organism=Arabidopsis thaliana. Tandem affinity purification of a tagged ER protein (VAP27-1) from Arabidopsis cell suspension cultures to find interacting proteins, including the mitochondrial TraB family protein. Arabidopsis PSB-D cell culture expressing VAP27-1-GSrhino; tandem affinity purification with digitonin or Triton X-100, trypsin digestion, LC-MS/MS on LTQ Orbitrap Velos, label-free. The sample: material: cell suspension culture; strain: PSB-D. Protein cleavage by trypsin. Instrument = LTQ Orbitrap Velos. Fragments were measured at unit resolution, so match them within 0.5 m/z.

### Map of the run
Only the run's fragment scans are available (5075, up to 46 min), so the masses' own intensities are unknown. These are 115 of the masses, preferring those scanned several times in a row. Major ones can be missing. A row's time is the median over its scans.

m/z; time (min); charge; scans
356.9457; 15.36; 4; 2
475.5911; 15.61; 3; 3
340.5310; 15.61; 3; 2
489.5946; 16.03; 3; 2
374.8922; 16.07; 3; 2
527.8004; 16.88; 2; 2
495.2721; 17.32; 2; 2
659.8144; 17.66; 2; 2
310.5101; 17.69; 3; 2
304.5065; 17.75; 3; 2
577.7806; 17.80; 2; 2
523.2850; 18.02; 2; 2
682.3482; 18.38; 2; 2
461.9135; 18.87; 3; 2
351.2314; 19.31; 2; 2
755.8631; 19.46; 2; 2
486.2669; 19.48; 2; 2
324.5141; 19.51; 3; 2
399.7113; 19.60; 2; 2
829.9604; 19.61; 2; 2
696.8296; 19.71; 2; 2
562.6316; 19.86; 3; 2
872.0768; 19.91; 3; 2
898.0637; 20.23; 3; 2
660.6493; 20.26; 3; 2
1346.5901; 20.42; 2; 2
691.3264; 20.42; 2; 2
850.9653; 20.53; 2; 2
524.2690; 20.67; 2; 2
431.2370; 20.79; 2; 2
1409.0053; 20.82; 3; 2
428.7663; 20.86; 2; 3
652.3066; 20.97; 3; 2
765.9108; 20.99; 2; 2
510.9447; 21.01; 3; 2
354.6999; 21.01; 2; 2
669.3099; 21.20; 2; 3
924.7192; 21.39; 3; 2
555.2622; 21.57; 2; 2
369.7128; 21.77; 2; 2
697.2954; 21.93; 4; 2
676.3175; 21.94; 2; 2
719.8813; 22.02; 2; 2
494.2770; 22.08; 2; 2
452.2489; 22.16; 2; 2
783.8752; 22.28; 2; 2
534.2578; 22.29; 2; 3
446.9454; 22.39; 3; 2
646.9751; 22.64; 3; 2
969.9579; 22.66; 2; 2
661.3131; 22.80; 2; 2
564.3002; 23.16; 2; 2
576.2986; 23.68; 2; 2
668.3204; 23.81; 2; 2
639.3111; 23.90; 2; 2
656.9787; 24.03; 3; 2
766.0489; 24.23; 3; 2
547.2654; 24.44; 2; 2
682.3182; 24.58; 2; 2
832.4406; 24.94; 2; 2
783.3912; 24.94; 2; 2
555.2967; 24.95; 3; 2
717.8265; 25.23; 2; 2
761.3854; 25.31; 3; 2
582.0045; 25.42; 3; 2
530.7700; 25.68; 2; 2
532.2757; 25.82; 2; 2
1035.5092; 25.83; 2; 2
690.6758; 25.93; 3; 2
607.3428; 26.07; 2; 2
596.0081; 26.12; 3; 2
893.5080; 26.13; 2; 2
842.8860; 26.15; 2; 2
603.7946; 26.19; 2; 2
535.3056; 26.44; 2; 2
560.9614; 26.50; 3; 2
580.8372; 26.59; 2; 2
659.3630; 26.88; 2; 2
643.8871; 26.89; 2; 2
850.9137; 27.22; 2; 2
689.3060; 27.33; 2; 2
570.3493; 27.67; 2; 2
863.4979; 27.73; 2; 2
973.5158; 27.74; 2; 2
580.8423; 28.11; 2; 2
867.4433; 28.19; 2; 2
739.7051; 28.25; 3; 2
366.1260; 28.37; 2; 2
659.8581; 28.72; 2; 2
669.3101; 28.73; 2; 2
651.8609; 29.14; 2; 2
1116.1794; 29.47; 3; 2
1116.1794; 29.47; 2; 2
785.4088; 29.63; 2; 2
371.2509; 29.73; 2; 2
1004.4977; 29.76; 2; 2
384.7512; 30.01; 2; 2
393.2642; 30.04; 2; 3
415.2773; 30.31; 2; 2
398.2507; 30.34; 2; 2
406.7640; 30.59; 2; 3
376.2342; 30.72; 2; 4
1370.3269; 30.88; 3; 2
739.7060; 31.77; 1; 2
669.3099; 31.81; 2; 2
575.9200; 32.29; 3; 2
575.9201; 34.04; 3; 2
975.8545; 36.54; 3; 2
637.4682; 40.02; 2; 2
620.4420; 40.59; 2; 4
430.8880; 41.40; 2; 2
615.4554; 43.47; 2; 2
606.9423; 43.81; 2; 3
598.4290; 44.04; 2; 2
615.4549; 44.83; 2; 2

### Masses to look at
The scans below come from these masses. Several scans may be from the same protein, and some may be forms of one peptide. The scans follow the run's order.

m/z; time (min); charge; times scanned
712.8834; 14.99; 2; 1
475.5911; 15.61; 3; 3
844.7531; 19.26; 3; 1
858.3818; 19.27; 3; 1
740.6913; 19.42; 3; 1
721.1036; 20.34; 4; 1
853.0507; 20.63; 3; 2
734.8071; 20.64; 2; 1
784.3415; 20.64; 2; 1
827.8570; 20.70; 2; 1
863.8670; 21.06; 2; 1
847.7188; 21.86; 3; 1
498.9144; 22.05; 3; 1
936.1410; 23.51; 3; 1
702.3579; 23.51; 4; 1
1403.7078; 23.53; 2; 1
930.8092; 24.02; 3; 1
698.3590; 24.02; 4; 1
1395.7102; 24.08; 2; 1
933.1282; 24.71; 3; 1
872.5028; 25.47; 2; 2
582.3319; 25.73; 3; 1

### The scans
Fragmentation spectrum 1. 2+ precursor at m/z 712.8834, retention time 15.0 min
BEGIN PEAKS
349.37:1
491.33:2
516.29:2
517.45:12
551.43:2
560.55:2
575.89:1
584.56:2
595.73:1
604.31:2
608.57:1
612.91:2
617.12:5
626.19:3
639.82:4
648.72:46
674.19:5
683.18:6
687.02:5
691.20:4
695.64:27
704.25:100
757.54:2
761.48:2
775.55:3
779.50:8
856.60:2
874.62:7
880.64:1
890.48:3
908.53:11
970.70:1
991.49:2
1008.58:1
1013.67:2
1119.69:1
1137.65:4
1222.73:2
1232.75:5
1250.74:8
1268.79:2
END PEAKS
Fragment matches:
517.45 y4+
775.55 y6+
874.62 y7+
584.56 y9++
612.91 y10++
648.72 y11++
551.43 b5+
779.50 b7+
908.53 b8+
1137.65 b10+
1250.74 b11+
757.54 y6-H2O+
856.60 y7-H2O+
1013.67 y8-NH3+
761.48 b7-H2O+
890.48 b8-H2O+
1119.69 b10-H2O+
1232.75 b11-H2O+
704.25 p-H2O++
Proposed peptides:
1) EAGHRVEETKLR, probability 0.99
Source protein: Vesicle-associated protein 1-1 (PVA11, Q8VZ95) (or a close relative)

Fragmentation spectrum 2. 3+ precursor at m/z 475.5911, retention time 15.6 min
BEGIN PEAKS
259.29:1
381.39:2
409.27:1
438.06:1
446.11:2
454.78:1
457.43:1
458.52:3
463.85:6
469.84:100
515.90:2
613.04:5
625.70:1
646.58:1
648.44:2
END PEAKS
Fragment matches:
515.90 y8++
613.04 y10++
469.84 p-H2O+++
Proposed peptides:
1) EAGHRVEETKLR, probability 0.99
Source protein: Vesicle-associated protein 1-1 (PVA11, Q8VZ95) (or a close relative)

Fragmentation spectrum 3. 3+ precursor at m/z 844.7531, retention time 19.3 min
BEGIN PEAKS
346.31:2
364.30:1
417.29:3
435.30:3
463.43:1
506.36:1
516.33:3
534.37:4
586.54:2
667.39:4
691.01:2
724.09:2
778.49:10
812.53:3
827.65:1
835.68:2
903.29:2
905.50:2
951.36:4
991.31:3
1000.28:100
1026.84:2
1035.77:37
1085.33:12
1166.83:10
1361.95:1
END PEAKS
Fragment matches:
905.50 y9+
1000.28 y19++
667.39 y19+++
1035.77 y20++
1085.33 y21++
724.09 y21+++
1166.83 y22++
778.49 y22+++
364.30 b3+
463.43 b4+
534.37 b5+
1361.95 b13+
991.31 y19-H2O++
346.31 b3-H2O+
516.33 b5-H2O+
435.30 a4+
Proposed peptides:
1) VTYVAPPRPPSPVHEGSEEGSSPR, probability 0.90
Source protein: Vesicle-associated protein 1-1 (PVA11, Q8VZ95)

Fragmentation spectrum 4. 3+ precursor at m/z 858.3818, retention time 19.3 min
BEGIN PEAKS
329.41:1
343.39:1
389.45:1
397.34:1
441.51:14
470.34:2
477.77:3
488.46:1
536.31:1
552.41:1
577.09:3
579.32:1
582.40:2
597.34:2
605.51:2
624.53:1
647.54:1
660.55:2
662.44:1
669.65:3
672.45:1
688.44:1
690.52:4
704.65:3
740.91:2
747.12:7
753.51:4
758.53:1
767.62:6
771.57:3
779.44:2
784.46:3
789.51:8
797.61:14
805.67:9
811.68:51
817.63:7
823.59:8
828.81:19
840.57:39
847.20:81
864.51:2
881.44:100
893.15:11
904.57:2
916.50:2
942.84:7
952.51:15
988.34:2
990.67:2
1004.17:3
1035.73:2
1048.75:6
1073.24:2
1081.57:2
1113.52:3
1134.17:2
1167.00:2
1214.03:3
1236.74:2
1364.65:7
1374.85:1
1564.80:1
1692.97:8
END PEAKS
Fragment matches:
582.40 y4+
784.46 y6+
881.44 y7+
441.51 y7++
952.51 y8+
1081.57 y9+
605.51 y10++
669.65 y11++
893.15 y15++
942.84 y16++
1048.75 y18++
690.52 b6+
789.51 b7+
1236.74 b11+
1364.65 b12+
747.12 b13++
811.68 b14++
1692.97 b15+
847.20 b15++
1134.17 b20++
1214.03 b21++
823.59 y21-H2O+++
771.57 b7-H2O+
Proposed peptides:
1) STC(cam)EVLVTM(ox)QAQKEAPSDM(ox)QC(cam)K, probability 0.99
Source protein: Vesicle-associated protein 1-1 (PVA11, Q8VZ95)

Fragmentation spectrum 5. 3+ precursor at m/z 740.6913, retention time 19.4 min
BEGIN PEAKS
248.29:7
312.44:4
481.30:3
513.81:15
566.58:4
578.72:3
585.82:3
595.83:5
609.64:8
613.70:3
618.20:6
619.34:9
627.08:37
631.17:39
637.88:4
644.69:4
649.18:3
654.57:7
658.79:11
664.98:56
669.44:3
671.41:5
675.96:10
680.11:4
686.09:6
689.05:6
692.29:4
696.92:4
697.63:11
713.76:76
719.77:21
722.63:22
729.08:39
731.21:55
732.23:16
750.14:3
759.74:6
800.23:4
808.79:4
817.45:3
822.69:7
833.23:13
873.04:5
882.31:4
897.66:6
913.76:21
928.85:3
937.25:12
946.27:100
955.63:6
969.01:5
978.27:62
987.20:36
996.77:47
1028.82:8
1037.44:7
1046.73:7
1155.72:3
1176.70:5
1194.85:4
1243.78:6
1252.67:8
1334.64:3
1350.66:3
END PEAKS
Fragment matches:
248.29 y2+
955.63 y8+
513.81 y9++
1155.72 y10+
833.23 y14++
897.66 y15++
946.27 y16++
631.17 y16+++
996.77 y17++
664.98 y17+++
697.63 y18+++
987.20 b17++
609.64 b16-H2O+++ or b16-NH3+++
658.79 y17-H2O+++ or b17+++
1028.82 b18-H2O++ or b18-NH3++
Proposed peptides:
1) EVTPEM(ox)FSKEAGHRVEETK, probability 0.99
Source protein: Vesicle-associated protein 1-1 (PVA11, Q8VZ95)

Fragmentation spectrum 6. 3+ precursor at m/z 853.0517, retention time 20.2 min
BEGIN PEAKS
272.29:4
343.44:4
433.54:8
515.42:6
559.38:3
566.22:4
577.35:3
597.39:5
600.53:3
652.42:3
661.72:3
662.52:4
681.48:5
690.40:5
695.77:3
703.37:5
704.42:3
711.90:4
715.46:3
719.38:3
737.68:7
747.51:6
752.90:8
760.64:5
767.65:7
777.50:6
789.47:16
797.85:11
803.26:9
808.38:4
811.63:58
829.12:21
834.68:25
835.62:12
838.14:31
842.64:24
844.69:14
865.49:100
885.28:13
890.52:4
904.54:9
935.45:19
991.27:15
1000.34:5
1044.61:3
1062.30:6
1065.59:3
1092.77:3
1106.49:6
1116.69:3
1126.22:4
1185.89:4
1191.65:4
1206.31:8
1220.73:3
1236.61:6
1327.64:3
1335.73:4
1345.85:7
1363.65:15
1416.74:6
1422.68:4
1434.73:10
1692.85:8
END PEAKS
Relative to scan 4, the neutral mass is about 15.99 Da lighter. The peaks in common include scan 4's b6+, b7+, b11+, b14++ and b15+. Moved by the same mass, divided by the ion's charge: scan 4's b20++ to 1126.22, b21++ to 1206.31, y4+ to 566.22, y7+ to 865.49, y9+ to 1065.59.
Fragment matches:
566.22 y4+
681.48 y5+
865.49 y7+
1065.59 y9+
597.39 y10++
834.68 y14++
885.28 y15++
991.27 y17++
577.35 b5+
690.40 b6+
789.47 b7+
890.52 b8+
1236.61 b11+
811.63 b14++
1692.85 b15+
1062.30 b19++
1126.22 b20++
1206.31 b21++
652.42 y11-H2O++
559.38 b5-H2O+
803.26 b14-NH3++
838.14 b15-H2O++
Proposed peptides:
1) STC(cam)EVLVTM(ox)QAQKEAPSDMQC(cam)K, probability 0.99
Source protein: Vesicle-associated protein 1-1 (PVA11, Q8VZ95)

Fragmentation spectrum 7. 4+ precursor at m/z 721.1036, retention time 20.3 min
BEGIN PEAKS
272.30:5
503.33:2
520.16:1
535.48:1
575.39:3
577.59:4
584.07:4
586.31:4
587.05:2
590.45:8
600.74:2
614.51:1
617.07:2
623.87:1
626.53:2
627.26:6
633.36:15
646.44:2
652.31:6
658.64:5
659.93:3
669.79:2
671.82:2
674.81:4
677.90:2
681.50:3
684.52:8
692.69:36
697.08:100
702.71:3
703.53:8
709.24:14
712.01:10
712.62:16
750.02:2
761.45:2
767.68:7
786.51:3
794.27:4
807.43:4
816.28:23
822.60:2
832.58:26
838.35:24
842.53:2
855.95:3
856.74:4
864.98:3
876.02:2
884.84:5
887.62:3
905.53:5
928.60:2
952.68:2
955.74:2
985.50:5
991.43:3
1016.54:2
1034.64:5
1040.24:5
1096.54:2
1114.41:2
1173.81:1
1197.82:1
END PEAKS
Fragment matches: no assignments
Proposed peptides: unassigned

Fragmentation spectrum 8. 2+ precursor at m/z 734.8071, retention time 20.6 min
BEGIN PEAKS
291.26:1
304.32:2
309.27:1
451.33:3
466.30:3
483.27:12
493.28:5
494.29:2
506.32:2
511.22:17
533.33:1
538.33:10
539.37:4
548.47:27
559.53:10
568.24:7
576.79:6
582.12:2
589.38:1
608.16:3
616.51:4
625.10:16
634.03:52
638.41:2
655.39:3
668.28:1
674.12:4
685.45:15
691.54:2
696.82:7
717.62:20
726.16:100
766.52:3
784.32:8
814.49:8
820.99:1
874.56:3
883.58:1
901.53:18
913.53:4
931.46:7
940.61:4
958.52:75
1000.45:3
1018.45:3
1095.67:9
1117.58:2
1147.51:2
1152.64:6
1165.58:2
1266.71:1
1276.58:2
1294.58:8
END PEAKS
Fragment matches:
304.32 y2+
451.33 y3+
538.33 y4+
685.45 y5+
814.49 y6+
901.53 y7+
958.52 y8+
1095.67 y9+
548.47 y9++
1152.64 y10+
576.79 y10++
634.03 y11++
511.22 b5+
568.24 b6+
655.39 b7+
784.32 b8+
931.46 b9+
466.30 b9++
1018.45 b10+
1165.58 b11+
1294.58 b12+
940.61 y8-H2O+
625.10 y11-H2O++
493.28 b5-H2O+
913.53 b9-H2O+
1000.45 b10-H2O+
1147.51 b11-H2O+
1276.58 b12-H2O+
483.27 a5+
726.16 p-H2O++
539.37 y4+ isotope
Proposed peptides:
1) SDNGHGSEFSFER, probability 0.99
Source protein: Vesicle-associated protein 1-1 (PVA11, Q8VZ95)

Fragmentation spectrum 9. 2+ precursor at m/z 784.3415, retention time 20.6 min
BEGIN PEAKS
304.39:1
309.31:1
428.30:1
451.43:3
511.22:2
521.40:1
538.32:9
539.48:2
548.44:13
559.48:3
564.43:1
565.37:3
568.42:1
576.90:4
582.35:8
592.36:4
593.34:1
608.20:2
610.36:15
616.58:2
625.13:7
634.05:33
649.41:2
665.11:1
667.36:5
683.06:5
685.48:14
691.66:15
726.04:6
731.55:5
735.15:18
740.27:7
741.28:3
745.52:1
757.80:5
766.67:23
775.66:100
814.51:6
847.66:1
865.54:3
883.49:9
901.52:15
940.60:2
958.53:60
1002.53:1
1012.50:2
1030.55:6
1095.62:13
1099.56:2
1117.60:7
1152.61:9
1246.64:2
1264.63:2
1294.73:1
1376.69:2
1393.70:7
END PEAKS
Against scan 8, the neutral mass is about 99.07 Da heavier. The peaks in common include that scan's y6+, y7+, y8+, y9+, y9++, y10+, y10++ and y11++. Moved by the same mass: scan 8's b5+ to 610.36 (b6+ here), b6+ to 667.36 (b7+ here), b8+ to 883.49 (b9+ here), b9+ to 1030.55 (b10+ here), b10+ to 1117.60 (b11+ here).
Fragment matches:
538.32 y4+
685.48 y5+
814.51 y6+
901.52 y7+
958.53 y8+
1095.62 y9+
548.44 y9++
1152.61 y10+
576.90 y10++
634.05 y11++
691.66 y12++
735.15 y13++
610.36 b6+
667.36 b7+
883.49 b9+
1030.55 b10+
1117.60 b11+
559.48 b11++
1264.63 b12+
1393.70 b13+
940.60 y8-H2O+
726.04 y13-H2O++
592.36 b6-H2O+
649.41 b7-H2O+
865.54 b9-H2O+
1012.50 b10-H2O+
1099.56 b11-H2O+
1246.64 b12-H2O+
1376.69 b13-NH3+
582.35 a6+
775.66 p-H2O++
539.48 y4+ isotope
Proposed peptides:
1) VSDNGHGSEFSFER, probability 0.99
Source protein: Vesicle-associated protein 1-1 (PVA11, Q8VZ95)

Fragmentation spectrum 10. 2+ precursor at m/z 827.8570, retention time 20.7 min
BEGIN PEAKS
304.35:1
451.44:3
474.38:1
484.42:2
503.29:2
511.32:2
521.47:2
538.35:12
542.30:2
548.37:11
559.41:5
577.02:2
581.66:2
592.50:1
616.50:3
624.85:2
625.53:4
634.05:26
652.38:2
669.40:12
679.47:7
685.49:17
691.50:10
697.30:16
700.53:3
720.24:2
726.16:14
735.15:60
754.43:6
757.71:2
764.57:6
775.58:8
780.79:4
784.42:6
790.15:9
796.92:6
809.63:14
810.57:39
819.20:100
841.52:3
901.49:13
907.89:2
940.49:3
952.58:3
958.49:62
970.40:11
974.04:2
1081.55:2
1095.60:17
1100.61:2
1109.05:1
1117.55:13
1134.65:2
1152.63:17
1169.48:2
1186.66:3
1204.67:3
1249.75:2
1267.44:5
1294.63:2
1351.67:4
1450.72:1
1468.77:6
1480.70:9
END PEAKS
Compared with scan 9, the neutral mass is about 87.03 Da heavier. The peaks in common include scan 9's y7+, y8+, y9+, y9++, y10+, y11++, y12++ and y13++. Moved by the same mass: scan 9's b6+ to 697.30 (b7+ here), b7+ to 754.43 (b8+ here), b9+ to 970.40 (b10+ here), b10+ to 1117.55 (b11+ here), b11+ to 1204.67 (b12+ here).
Fragment matches:
538.35 y4+
685.49 y5+
901.49 y7+
958.49 y8+
1095.60 y9+
548.37 y9++
1152.63 y10+
634.05 y11++
691.50 y12++
1468.77 y13+
735.15 y13++
784.42 y14++
503.29 b5+
697.30 b7+
754.43 b8+
841.52 b9+
970.40 b10+
1117.55 b11+
559.41 b11++
1204.67 b12+
1351.67 b13+
1480.70 b14+
521.47 y4-NH3+
940.49 y8-H2O+
624.85 y11-H2O++
1450.72 y13-H2O+
726.16 y13-H2O++
775.58 y14-H2O++
542.30 b6-H2O+
679.47 b7-H2O+
952.58 b10-H2O+
1100.61 b11-NH3+
1186.66 b12-H2O+
669.40 a7+
819.20 p-H2O++
Proposed peptides:
1) SVSDNGHGSEFSFER, probability 0.99
Source protein: Vesicle-associated protein 1-1 (PVA11, Q8VZ95)

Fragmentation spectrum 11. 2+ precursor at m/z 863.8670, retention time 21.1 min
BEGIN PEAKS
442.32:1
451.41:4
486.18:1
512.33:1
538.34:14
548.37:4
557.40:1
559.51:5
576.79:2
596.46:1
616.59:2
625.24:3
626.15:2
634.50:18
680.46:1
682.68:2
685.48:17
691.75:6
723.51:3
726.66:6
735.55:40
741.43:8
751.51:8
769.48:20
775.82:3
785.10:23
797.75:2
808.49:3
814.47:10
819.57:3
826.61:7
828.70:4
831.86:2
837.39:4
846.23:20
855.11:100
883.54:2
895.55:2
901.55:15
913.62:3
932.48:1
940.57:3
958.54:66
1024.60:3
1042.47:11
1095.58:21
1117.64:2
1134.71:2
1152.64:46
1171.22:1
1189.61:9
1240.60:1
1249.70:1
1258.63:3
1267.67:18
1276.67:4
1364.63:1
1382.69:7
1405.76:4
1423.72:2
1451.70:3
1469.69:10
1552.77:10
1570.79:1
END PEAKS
Compared with scan 10, this peptide measures about 72.02 Da heavier. Shared peaks include that scan's y5+, y7+, y8+, y9+, y9++, y10+, y11++ and y13++. Shifted by that mass: scan 10's b7+ to 769.48 (b8+ here), b8+ to 826.61 (b9+ here), b9+ to 913.62 (b10+ here), b10+ to 1042.47 (b11+ here), b11+ to 1189.61 (b12+ here).
Fragment matches:
451.41 y3+
538.34 y4+
685.48 y5+
814.47 y6+
901.55 y7+
958.54 y8+
1095.58 y9+
548.37 y9++
1152.64 y10+
576.79 y10++
1267.67 y11+
634.50 y11++
1382.69 y12+
1469.69 y13+
735.55 y13++
785.10 y14++
828.70 y15++
769.48 b8+
826.61 b9+
913.62 b10+
1042.47 b11+
1189.61 b12+
1276.67 b13+
1423.72 b14+
1552.77 b15+
940.57 y8-H2O+
1364.63 y12-H2O+
1451.70 y13-H2O+
819.57 y15-H2O++
442.32 b5-H2O+
751.51 b8-H2O+
808.49 b9-H2O+
1024.60 b11-H2O+
1258.63 b13-H2O+
1405.76 b14-H2O+
741.43 a8+
855.11 p-H2O++
Proposed peptides:
1) ASVSDN(deam)GHGSEFSFER, probability 0.99
Source protein: Vesicle-associated protein 1-1 (PVA11, Q8VZ95)

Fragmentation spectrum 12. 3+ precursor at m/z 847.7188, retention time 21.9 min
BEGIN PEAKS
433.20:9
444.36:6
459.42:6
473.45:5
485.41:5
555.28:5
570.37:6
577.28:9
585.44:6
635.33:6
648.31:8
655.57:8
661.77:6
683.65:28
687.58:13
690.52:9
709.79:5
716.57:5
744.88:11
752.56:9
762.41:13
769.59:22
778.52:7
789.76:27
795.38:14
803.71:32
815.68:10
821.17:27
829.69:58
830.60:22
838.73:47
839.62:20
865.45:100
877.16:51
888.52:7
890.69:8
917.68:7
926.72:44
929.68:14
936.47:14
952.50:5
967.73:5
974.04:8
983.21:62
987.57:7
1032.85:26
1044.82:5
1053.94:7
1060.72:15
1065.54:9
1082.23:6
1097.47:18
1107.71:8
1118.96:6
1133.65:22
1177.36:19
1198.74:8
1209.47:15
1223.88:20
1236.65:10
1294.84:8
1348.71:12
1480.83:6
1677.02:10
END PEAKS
Relative to scan 6, this peptide measures about 16.00 Da lighter. Recurring here: that scan's b5+, b6+, b8+, y7+ and y9+. Moved by the same mass, divided by the ion's charge: scan 6's b14++ to 803.71, b15+ to 1677.02, b19++ to 1053.94, y15++ to 877.16, y17++ to 983.21.
Fragment matches:
865.45 y7+
433.20 y7++
936.47 y8+
1065.54 y9+
661.77 y11++
877.16 y15++
926.72 y16++
983.21 y17++
1032.85 y18++
1097.47 y19++
1177.36 y20++
577.28 b5+
690.52 b6+
890.69 b8+
1348.71 b12+
803.71 b14++
1677.02 b15+
838.73 b15++
1053.94 b19++
917.68 y16-H2O++
974.04 y17-H2O++
Proposed peptides:
1) STC(cam)EVLVTMQAQKEAPSDMQC(cam)K, probability 0.99
Source protein: Vesicle-associated protein 1-1 (PVA11, Q8VZ95)

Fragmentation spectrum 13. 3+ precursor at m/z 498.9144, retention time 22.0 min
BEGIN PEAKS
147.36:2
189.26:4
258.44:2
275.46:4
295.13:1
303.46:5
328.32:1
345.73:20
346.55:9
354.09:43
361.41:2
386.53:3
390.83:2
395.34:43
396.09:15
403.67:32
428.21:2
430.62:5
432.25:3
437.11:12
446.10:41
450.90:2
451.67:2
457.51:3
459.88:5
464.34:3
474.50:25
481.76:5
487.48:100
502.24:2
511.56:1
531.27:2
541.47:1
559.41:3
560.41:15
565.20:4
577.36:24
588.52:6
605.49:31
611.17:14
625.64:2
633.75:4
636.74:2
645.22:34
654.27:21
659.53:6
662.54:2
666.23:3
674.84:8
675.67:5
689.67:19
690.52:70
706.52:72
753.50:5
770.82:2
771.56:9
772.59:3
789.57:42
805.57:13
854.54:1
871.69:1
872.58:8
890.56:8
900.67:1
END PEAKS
Against scan 12, this peptide measures about 1046.41 Da lighter. The peaks in common include that scan's b5+, b6+ and b8+. Shifted by that mass, divided by the ion's charge: scan 12's y15++ to 354.09 (y6++ here), y16++ to 403.67 (y7++ here), y17++ to 459.88 (y8++ here), y20++ to 654.27 (y11++ here).
Fragment matches:
275.46 y2+
474.50 y4+
605.49 y5+
303.46 y5++
706.52 y6+
354.09 y6++
805.57 y7+
403.67 y7++
459.88 y8++
654.27 y11++
189.26 b2+
577.36 b5+
690.52 b6+
345.73 b6++
789.57 b7+
395.34 b7++
890.56 b8+
446.10 b8++
611.17 b11++
674.84 b12++
588.52 y5-NH3+
559.41 b5-H2O+
560.41 b5-NH3+
771.56 b7-H2O+
386.53 b7-H2O++
872.58 b8-H2O+
437.11 b8-H2O++
772.59 b7-H2O+ isotope
Proposed peptides:
1) STC(cam)EVLVTMQAQK, probability 0.99
Source protein: Vesicle-associated protein 1-1 (PVA11, Q8VZ95)

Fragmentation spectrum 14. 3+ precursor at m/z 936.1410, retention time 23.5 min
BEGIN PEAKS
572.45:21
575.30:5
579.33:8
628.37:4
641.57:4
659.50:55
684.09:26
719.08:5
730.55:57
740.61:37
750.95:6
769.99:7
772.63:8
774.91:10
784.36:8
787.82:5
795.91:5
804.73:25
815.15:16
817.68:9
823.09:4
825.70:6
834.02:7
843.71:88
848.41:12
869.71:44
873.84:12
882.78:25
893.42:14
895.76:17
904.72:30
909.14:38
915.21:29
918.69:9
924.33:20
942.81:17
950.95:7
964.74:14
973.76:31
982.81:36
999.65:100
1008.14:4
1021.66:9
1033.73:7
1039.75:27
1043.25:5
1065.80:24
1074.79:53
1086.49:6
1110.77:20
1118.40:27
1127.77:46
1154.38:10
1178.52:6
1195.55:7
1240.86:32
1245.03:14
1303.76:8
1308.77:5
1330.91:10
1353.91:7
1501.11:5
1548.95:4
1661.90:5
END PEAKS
Fragment matches:
572.45 y6+
659.50 y7+
730.55 y8+
843.71 y9+
942.81 y10+
999.65 y11+
1127.77 y12+
1240.86 y13+
1353.91 y14+
1501.11 y15+
750.95 y15++
815.15 y16++
1154.38 y21++
769.99 y21+++
1303.76 y24++
869.71 y24+++
893.42 y25+++
1178.52 b10+
904.72 b15++
982.81 b17++
1074.79 b19++
1118.40 b20++
1245.03 b23++
1330.91 b25++
641.57 y7-H2O+
825.70 y9-H2O+
1110.77 y12-NH3+
774.91 b13-H2O++
1661.90 b14-H2O+
895.76 b15-H2O++
924.33 b16-H2O++
973.76 b17-H2O++
1065.80 b19-H2O++
Proposed peptides:
1) EAPSDM(ox)QC(cam)KDKFLLQGVIASPGVTAK, probability 0.99
Source protein: Vesicle-associated protein 1-1 (PVA11, Q8VZ95)

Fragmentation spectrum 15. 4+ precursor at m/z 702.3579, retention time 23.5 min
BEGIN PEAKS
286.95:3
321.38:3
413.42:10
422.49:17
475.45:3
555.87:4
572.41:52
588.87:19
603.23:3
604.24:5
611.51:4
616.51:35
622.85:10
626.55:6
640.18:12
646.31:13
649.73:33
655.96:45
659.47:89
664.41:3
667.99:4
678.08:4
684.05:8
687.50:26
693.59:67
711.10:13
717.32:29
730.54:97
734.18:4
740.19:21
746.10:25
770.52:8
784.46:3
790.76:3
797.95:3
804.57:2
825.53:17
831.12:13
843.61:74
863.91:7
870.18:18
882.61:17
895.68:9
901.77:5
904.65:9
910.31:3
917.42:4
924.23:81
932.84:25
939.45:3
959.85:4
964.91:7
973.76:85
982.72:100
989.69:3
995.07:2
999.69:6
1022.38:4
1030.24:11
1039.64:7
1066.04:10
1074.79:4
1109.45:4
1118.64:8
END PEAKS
Same neutral mass as scan 14, in a different charge state and at about the same time. Shared peaks include scan 14's b15++, b17++, b19++, y6+, y7+, y8+, y9+ and y11+.
Fragment matches:
475.45 y5+
572.41 y6+
286.95 y6++
659.47 y7+
730.54 y8+
843.61 y9+
422.49 y9++
999.69 y11+
904.65 b15++
932.84 b16++
982.72 b17++
1074.79 b19++
746.10 b20+++
825.53 y9-H2O+
917.42 b8-H2O+
895.68 b15-H2O++
924.23 b16-H2O++
973.76 b17-H2O++
1030.24 b18-H2O++
Proposed peptides:
1) EAPSDM(ox)QC(cam)KDKFLLQGVIASPGVTAK, probability 0.90
Source protein: Vesicle-associated protein 1-1 (PVA11, Q8VZ95)

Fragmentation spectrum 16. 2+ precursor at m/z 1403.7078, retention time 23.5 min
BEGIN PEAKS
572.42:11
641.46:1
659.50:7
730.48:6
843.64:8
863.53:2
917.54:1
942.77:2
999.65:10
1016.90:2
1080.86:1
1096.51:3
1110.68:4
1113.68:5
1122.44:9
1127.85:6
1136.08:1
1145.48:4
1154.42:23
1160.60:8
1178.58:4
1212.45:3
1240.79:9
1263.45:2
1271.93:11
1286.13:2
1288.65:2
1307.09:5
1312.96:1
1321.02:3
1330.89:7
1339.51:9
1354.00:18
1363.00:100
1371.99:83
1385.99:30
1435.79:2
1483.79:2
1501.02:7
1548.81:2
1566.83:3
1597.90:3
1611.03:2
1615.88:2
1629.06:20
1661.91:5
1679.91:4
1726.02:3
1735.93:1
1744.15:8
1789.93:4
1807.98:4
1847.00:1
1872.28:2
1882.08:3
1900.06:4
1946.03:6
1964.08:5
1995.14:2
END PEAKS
The same neutral mass as scan 14, at another charge and at about the same time. Shared peaks include scan 14's y9+, y10+, y11+, y12+, y13+, y14+, y15+ and y21++.
Fragment matches:
572.42 y6+
659.50 y7+
730.48 y8+
843.64 y9+
942.77 y10+
999.65 y11+
1127.85 y12+
1240.79 y13+
1354.00 y14+
1501.02 y15+
1629.06 y16+
1744.15 y17+
1872.28 y18+
1154.42 y21++
1339.51 y25++
1178.58 b10+
1566.83 b13+
1679.91 b14+
1807.98 b15+
1964.08 b17+
641.46 y7-H2O+
1110.68 y12-NH3+
1726.02 y17-H2O+
1160.60 b10-H2O+
1288.65 b11-H2O+
1435.79 b12-H2O+
1548.81 b13-H2O+
1661.91 b14-H2O+
1789.93 b15-H2O+
1847.00 b16-H2O+
1946.03 b17-H2O+
Proposed peptides:
1) EAPSDM(ox)QC(cam)KDKFLLQGVIASPGVTAK, probability 0.99
Source protein: Vesicle-associated protein 1-1 (PVA11, Q8VZ95)

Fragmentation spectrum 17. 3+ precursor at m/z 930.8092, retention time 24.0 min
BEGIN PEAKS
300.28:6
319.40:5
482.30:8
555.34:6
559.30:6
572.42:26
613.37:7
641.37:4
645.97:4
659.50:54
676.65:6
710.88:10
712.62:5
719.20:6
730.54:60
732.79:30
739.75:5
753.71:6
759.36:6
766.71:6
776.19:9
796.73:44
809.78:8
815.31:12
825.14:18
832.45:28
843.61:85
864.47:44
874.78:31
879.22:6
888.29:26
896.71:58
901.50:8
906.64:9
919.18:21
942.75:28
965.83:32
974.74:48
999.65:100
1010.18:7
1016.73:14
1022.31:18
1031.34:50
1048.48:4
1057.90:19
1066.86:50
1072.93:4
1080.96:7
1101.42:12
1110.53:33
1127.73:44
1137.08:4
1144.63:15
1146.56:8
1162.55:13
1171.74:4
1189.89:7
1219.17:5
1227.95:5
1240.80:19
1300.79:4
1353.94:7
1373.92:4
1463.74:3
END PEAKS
Relative to scan 16, the neutral mass is about 16.00 Da lighter. The peaks in common include that scan's y7+, y8+, y9+, y10+, y11+, y12+, y13+ and y14+. Moved by the same mass, divided by the ion's charge: that scan's b10+ to 1162.55, y21++ to 1146.56.
Fragment matches:
319.40 y3+
572.42 y6+
659.50 y7+
730.54 y8+
843.61 y9+
942.75 y10+
999.65 y11+
1127.73 y12+
1240.80 y13+
1353.94 y14+
815.31 y16++
1016.73 y19++
1080.96 y20++
1146.56 y21++
864.47 y24+++
759.36 b7+
1162.55 b10+
645.97 b11++
776.19 b13++
832.45 b14++
896.71 b15++
974.74 b17++
1031.34 b18++
1066.86 b19++
1110.53 b20++
825.14 b23+++
641.37 y7-H2O+
482.30 b5-H2O+
613.37 b6-H2O+
901.50 b8-H2O+
965.83 b17-H2O++
1022.31 b18-H2O++
1057.90 b19-H2O++
1101.42 b20-H2O++
888.29 y25+++ or b15-NH3++
Proposed peptides:
1) EAPSDMQC(cam)KDKFLLQGVIASPGVTAK, probability 0.99
Source protein: Vesicle-associated protein 1-1 (PVA11, Q8VZ95)

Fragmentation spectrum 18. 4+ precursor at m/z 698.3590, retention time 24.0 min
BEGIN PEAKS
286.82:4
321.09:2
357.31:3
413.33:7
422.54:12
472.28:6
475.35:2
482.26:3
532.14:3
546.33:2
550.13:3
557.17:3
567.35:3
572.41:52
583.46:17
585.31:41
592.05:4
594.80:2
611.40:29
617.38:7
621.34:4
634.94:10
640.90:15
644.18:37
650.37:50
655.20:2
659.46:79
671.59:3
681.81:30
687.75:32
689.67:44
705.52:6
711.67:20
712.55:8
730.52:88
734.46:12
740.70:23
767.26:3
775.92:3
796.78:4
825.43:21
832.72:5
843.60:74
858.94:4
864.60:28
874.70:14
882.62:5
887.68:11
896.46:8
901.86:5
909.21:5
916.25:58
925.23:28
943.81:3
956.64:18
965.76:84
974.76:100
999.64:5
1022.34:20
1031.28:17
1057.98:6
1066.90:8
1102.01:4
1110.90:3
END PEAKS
Same neutral mass as scan 17, at another charge and at about the same time. Recurring here: scan 17's b17++, b18++, b19++, y6+, y7+, y8+, y9+ and y11+.
Fragment matches:
475.35 y5+
572.41 y6+
286.82 y6++
659.46 y7+
730.52 y8+
843.60 y9+
422.54 y9++
999.64 y11+
775.92 b13++
832.72 b14++
896.46 b15++
925.23 b16++
974.76 b17++
650.37 b17+++
1031.28 b18++
687.75 b18+++
1066.90 b19++
711.67 b19+++
740.70 b20+++
482.26 b5-H2O+
887.68 b15-H2O++
916.25 b16-H2O++
965.76 b17-H2O++
1022.34 b18-H2O++
Proposed peptides:
1) EAPSDMQC(cam)KDKFLLQGVIASPGVTAK, probability 0.90
Source protein: Vesicle-associated protein 1-1 (PVA11, Q8VZ95)

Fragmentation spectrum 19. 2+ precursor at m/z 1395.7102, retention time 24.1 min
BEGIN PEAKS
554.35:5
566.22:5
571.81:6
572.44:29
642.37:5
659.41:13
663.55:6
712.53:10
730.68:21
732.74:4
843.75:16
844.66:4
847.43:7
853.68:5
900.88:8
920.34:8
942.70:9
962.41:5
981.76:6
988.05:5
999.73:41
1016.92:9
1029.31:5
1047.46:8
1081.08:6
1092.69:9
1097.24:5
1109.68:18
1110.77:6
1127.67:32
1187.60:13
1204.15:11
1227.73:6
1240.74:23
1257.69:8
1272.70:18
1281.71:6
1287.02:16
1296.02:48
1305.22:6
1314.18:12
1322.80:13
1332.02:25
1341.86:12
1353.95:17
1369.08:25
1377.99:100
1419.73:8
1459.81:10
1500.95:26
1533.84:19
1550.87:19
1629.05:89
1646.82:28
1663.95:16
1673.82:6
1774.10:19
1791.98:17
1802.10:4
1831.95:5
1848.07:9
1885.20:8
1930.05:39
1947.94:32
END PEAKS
The same neutral mass as scan 17, at another charge and at about the same time. Recurring here: that scan's y8+, y9+, y10+, y11+, y12+, y13+, y14+ and y19++.
Fragment matches:
572.44 y6+
659.41 y7+
730.68 y8+
843.75 y9+
942.70 y10+
999.73 y11+
1127.67 y12+
1240.74 y13+
1353.95 y14+
1500.95 y15+
1629.05 y16+
1016.92 y19++
1296.02 y24++
1047.46 b9+
1550.87 b13+
1663.95 b14+
1791.98 b15+
1947.94 b17+
554.35 y6-H2O+
642.37 y7-NH3+
712.53 y8-H2O+
981.76 y11-H2O+
1109.68 y12-H2O+
1272.70 b11-H2O+
1419.73 b12-H2O+
1533.84 b13-NH3+
1646.82 b14-NH3+
1774.10 b15-H2O+
1831.95 b16-NH3+
1930.05 b17-H2O+
844.66 y9+ isotope
Proposed peptides:
1) EAPSDMQC(cam)KDKFLLQGVIASPGVTAK, probability 0.99
Source protein: Vesicle-associated protein 1-1 (PVA11, Q8VZ95)

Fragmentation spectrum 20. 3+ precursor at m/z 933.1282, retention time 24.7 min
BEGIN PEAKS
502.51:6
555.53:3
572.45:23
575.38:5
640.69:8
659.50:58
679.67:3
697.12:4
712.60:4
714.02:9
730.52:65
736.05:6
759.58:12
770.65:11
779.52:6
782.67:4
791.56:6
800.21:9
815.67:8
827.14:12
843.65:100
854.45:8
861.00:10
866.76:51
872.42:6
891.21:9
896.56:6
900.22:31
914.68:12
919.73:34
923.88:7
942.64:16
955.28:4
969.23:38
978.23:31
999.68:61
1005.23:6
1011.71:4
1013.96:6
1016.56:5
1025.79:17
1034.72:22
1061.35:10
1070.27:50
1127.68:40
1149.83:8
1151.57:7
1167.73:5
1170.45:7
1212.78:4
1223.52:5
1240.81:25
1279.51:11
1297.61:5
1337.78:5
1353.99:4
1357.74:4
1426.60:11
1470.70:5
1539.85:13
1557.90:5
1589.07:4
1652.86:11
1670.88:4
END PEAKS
Relative to scan 16, this peptide measures about 9.04 Da lighter. Recurring here: that scan's y7+, y8+, y9+, y10+, y11+, y12+, y13+ and y14+. Shifted by that mass, divided by the ion's charge: scan 16's b14+ to 1670.88, y21++ to 1149.83.
Fragment matches:
572.45 y6+
659.50 y7+
730.52 y8+
843.65 y9+
942.64 y10+
999.68 y11+
1127.68 y12+
1240.81 y13+
1353.99 y14+
1149.83 y21++
866.76 y24+++
1297.61 b11+
779.52 b13++
1670.88 b14+
900.22 b15++
978.23 b17++
1034.72 b18++
1070.27 b19++
1151.57 b10-H2O+
1279.51 b11-H2O+
1426.60 b12-H2O+
770.65 b13-H2O++
1652.86 b14-H2O+
891.21 b15-H2O++
919.73 b16-H2O++
969.23 b17-H2O++
1025.79 b18-H2O++
1061.35 b19-H2O++
714.02 b19+++ or b12-H2O++
827.14 b14-H2O++ or b23+++
Proposed peptides:
1) EAPSDM(ox)QC(triox)KDKFLLQGVIASPGVTAK, probability 0.65
Source protein: Vesicle-associated protein 1-1 (PVA11, Q8VZ95), if the peptide is right

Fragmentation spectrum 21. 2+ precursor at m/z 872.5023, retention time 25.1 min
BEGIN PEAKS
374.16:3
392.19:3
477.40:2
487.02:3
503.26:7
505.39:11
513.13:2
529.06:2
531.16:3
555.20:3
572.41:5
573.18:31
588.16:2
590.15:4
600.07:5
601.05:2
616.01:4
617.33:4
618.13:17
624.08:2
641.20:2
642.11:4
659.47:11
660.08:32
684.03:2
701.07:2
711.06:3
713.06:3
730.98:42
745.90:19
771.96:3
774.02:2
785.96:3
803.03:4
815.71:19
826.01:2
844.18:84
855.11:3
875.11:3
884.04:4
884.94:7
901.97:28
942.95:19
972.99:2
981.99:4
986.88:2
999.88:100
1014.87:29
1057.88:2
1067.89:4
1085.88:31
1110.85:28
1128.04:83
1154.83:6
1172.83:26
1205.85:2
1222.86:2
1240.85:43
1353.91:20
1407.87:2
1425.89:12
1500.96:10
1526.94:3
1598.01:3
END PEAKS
Compared with scan 17, the neutral mass is about 1046.42 Da lighter. Recurring here: scan 17's y6+, y7+, y10+, y11+, y12+, y13+ and y14+.
Fragment matches:
572.41 y6+
659.47 y7+
942.95 y10+
999.88 y11+
1128.04 y12+
1240.85 y13+
1353.91 y14+
1500.96 y15+
745.90 b6+
901.97 b8+
1014.87 b9+
1085.88 b10+
1172.83 b11+
1425.89 b14+
1526.94 b15+
1598.01 b16+
1110.85 y12-NH3+
1222.86 y13-H2O+
374.16 b3-NH3+
1067.89 b10-H2O+
1154.83 b11-H2O+
986.88 a9+
Proposed peptides:
1) DKFLLQGVIASPGVTAK, probability 0.99
Source protein: Vesicle-associated protein 1-1 (PVA11, Q8VZ95)

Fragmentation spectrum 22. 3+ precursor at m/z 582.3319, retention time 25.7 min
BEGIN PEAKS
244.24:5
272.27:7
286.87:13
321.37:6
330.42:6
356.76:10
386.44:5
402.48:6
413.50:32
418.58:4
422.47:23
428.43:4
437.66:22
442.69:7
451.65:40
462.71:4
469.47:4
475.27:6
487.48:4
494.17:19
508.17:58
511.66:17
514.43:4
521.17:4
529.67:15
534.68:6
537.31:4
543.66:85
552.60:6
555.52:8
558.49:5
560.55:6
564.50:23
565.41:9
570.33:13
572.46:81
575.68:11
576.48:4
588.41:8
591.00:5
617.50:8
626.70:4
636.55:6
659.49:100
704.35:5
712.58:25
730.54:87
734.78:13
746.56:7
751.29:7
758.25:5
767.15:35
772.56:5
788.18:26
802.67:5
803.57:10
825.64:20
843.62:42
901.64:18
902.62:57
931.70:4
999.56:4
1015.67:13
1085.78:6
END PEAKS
Relative to scan 17, this peptide measures about 1045.43 Da lighter. Shared peaks include scan 17's y6+, y7+, y8+ and y9+. Shifted by that mass, divided by the ion's charge: scan 17's b17++ to 451.65 (b8++ here), b18++ to 508.17 (b9++ here), b19++ to 543.66 (b10++ here).
Fragment matches:
572.46 y6+
286.87 y6++
659.49 y7+
330.42 y7++
730.54 y8+
843.62 y9+
422.47 y9++
244.24 b2+
617.50 b5+
746.56 b6+
803.57 b7+
402.48 b7++
902.62 b8+
451.65 b8++
1015.67 b9+
508.17 b9++
543.66 b10++
356.76 y8-H2O++
825.64 y9-H2O+
413.50 y9-H2O++
Proposed peptides:
1) DKFLLQ(deam)GVIASPGVTAK, probability 0.95
Source protein: Vesicle-associated protein 1-1 (PVA11, Q8VZ95)

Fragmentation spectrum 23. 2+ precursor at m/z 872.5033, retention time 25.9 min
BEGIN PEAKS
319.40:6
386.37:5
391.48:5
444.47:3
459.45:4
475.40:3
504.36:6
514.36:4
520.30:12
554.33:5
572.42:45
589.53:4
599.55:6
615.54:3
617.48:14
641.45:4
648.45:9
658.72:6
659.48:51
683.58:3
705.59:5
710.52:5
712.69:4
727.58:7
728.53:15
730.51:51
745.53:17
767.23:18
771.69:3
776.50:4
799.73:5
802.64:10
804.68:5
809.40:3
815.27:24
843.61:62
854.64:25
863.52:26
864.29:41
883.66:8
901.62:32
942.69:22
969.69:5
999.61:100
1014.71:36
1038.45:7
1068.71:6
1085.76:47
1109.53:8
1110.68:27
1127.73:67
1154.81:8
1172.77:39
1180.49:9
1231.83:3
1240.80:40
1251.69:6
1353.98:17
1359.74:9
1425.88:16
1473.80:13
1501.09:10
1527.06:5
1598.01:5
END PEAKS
The same precursor as scan 21. Shared peaks include scan 21's y6+, y7+, y10+, y11+, y12+, y13+, y14+ and y15+.
Fragment matches:
319.40 y3+
475.40 y5+
572.42 y6+
659.48 y7+
730.51 y8+
843.61 y9+
942.69 y10+
999.61 y11+
1127.73 y12+
1240.80 y13+
1353.98 y14+
1501.09 y15+
815.27 y16++
391.48 b3+
504.36 b4+
617.48 b5+
745.53 b6+
802.64 b7+
901.62 b8+
1014.71 b9+
1085.76 b10+
1172.77 b11+
1425.88 b14+
1527.06 b15+
1598.01 b16+
554.33 y6-H2O+
641.45 y7-H2O+
1110.68 y12-NH3+
599.55 b5-H2O+
727.58 b6-H2O+
728.53 b6-NH3+
883.66 b8-H2O+
1068.71 b10-NH3+
1154.81 b11-H2O+
1251.69 b12-H2O+
589.53 a5+
863.52 p-H2O++
Proposed peptides:
1) DKFLLQGVIASPGVTAK, probability 0.99
Source protein: Vesicle-associated protein 1-1 (PVA11, Q8VZ95)

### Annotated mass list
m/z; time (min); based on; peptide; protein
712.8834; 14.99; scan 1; EAGHRVEETKLR; PVA11 (or a close relative)
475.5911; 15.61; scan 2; EAGHRVEETKLR; PVA11 (or a close relative)
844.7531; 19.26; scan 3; VTYVAPPRPPSPVHEGSEEGSSPR; PVA11
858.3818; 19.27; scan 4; STC(cam)EVLVTM(ox)QAQKEAPSDM(ox)QC(cam)K; PVA11
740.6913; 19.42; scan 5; EVTPEM(ox)FSKEAGHRVEETK; PVA11
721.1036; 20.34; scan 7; unknown; -
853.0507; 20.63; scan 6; STC(cam)EVLVTM(ox)QAQKEAPSDMQC(cam)K; PVA11
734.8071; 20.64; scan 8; SDNGHGSEFSFER; PVA11
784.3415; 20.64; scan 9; VSDNGHGSEFSFER; PVA11
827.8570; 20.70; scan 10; SVSDNGHGSEFSFER; PVA11
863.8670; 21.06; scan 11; ASVSDN(deam)GHGSEFSFER; PVA11
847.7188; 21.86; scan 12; STC(cam)EVLVTMQAQKEAPSDMQC(cam)K; PVA11
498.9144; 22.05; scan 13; STC(cam)EVLVTMQAQK; PVA11
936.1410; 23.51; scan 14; EAPSDM(ox)QC(cam)KDKFLLQGVIASPGVTAK; PVA11
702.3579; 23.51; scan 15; EAPSDM(ox)QC(cam)KDKFLLQGVIASPGVTAK; PVA11
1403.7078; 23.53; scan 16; EAPSDM(ox)QC(cam)KDKFLLQGVIASPGVTAK; PVA11
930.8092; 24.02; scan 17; EAPSDMQC(cam)KDKFLLQGVIASPGVTAK; PVA11
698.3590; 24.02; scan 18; EAPSDMQC(cam)KDKFLLQGVIASPGVTAK; PVA11
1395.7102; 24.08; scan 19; EAPSDMQC(cam)KDKFLLQGVIASPGVTAK; PVA11
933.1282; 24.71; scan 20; EAPSDM(ox)QC(triox)KDKFLLQGVIASPGVTAK (uncertain); PVA11, if the peptide is right
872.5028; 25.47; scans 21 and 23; DKFLLQGVIASPGVTAK; PVA11
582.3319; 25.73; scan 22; DKFLLQ(deam)GVIASPGVTAK; PVA11

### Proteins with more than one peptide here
- Scans 1, 2, 3, 4, 5, 6, 8, 9, 10, 11, 12, 13, 14, 15, 16, 17, 18, 19, 21, 22 and 23: 11 peptides of Vesicle-associated protein 1-1 (PVA11, Q8VZ95). These scans cover residues 79-178 of its 256 residues. 1 of the peptides could also come from a close relative. Scan 20 may belong here too.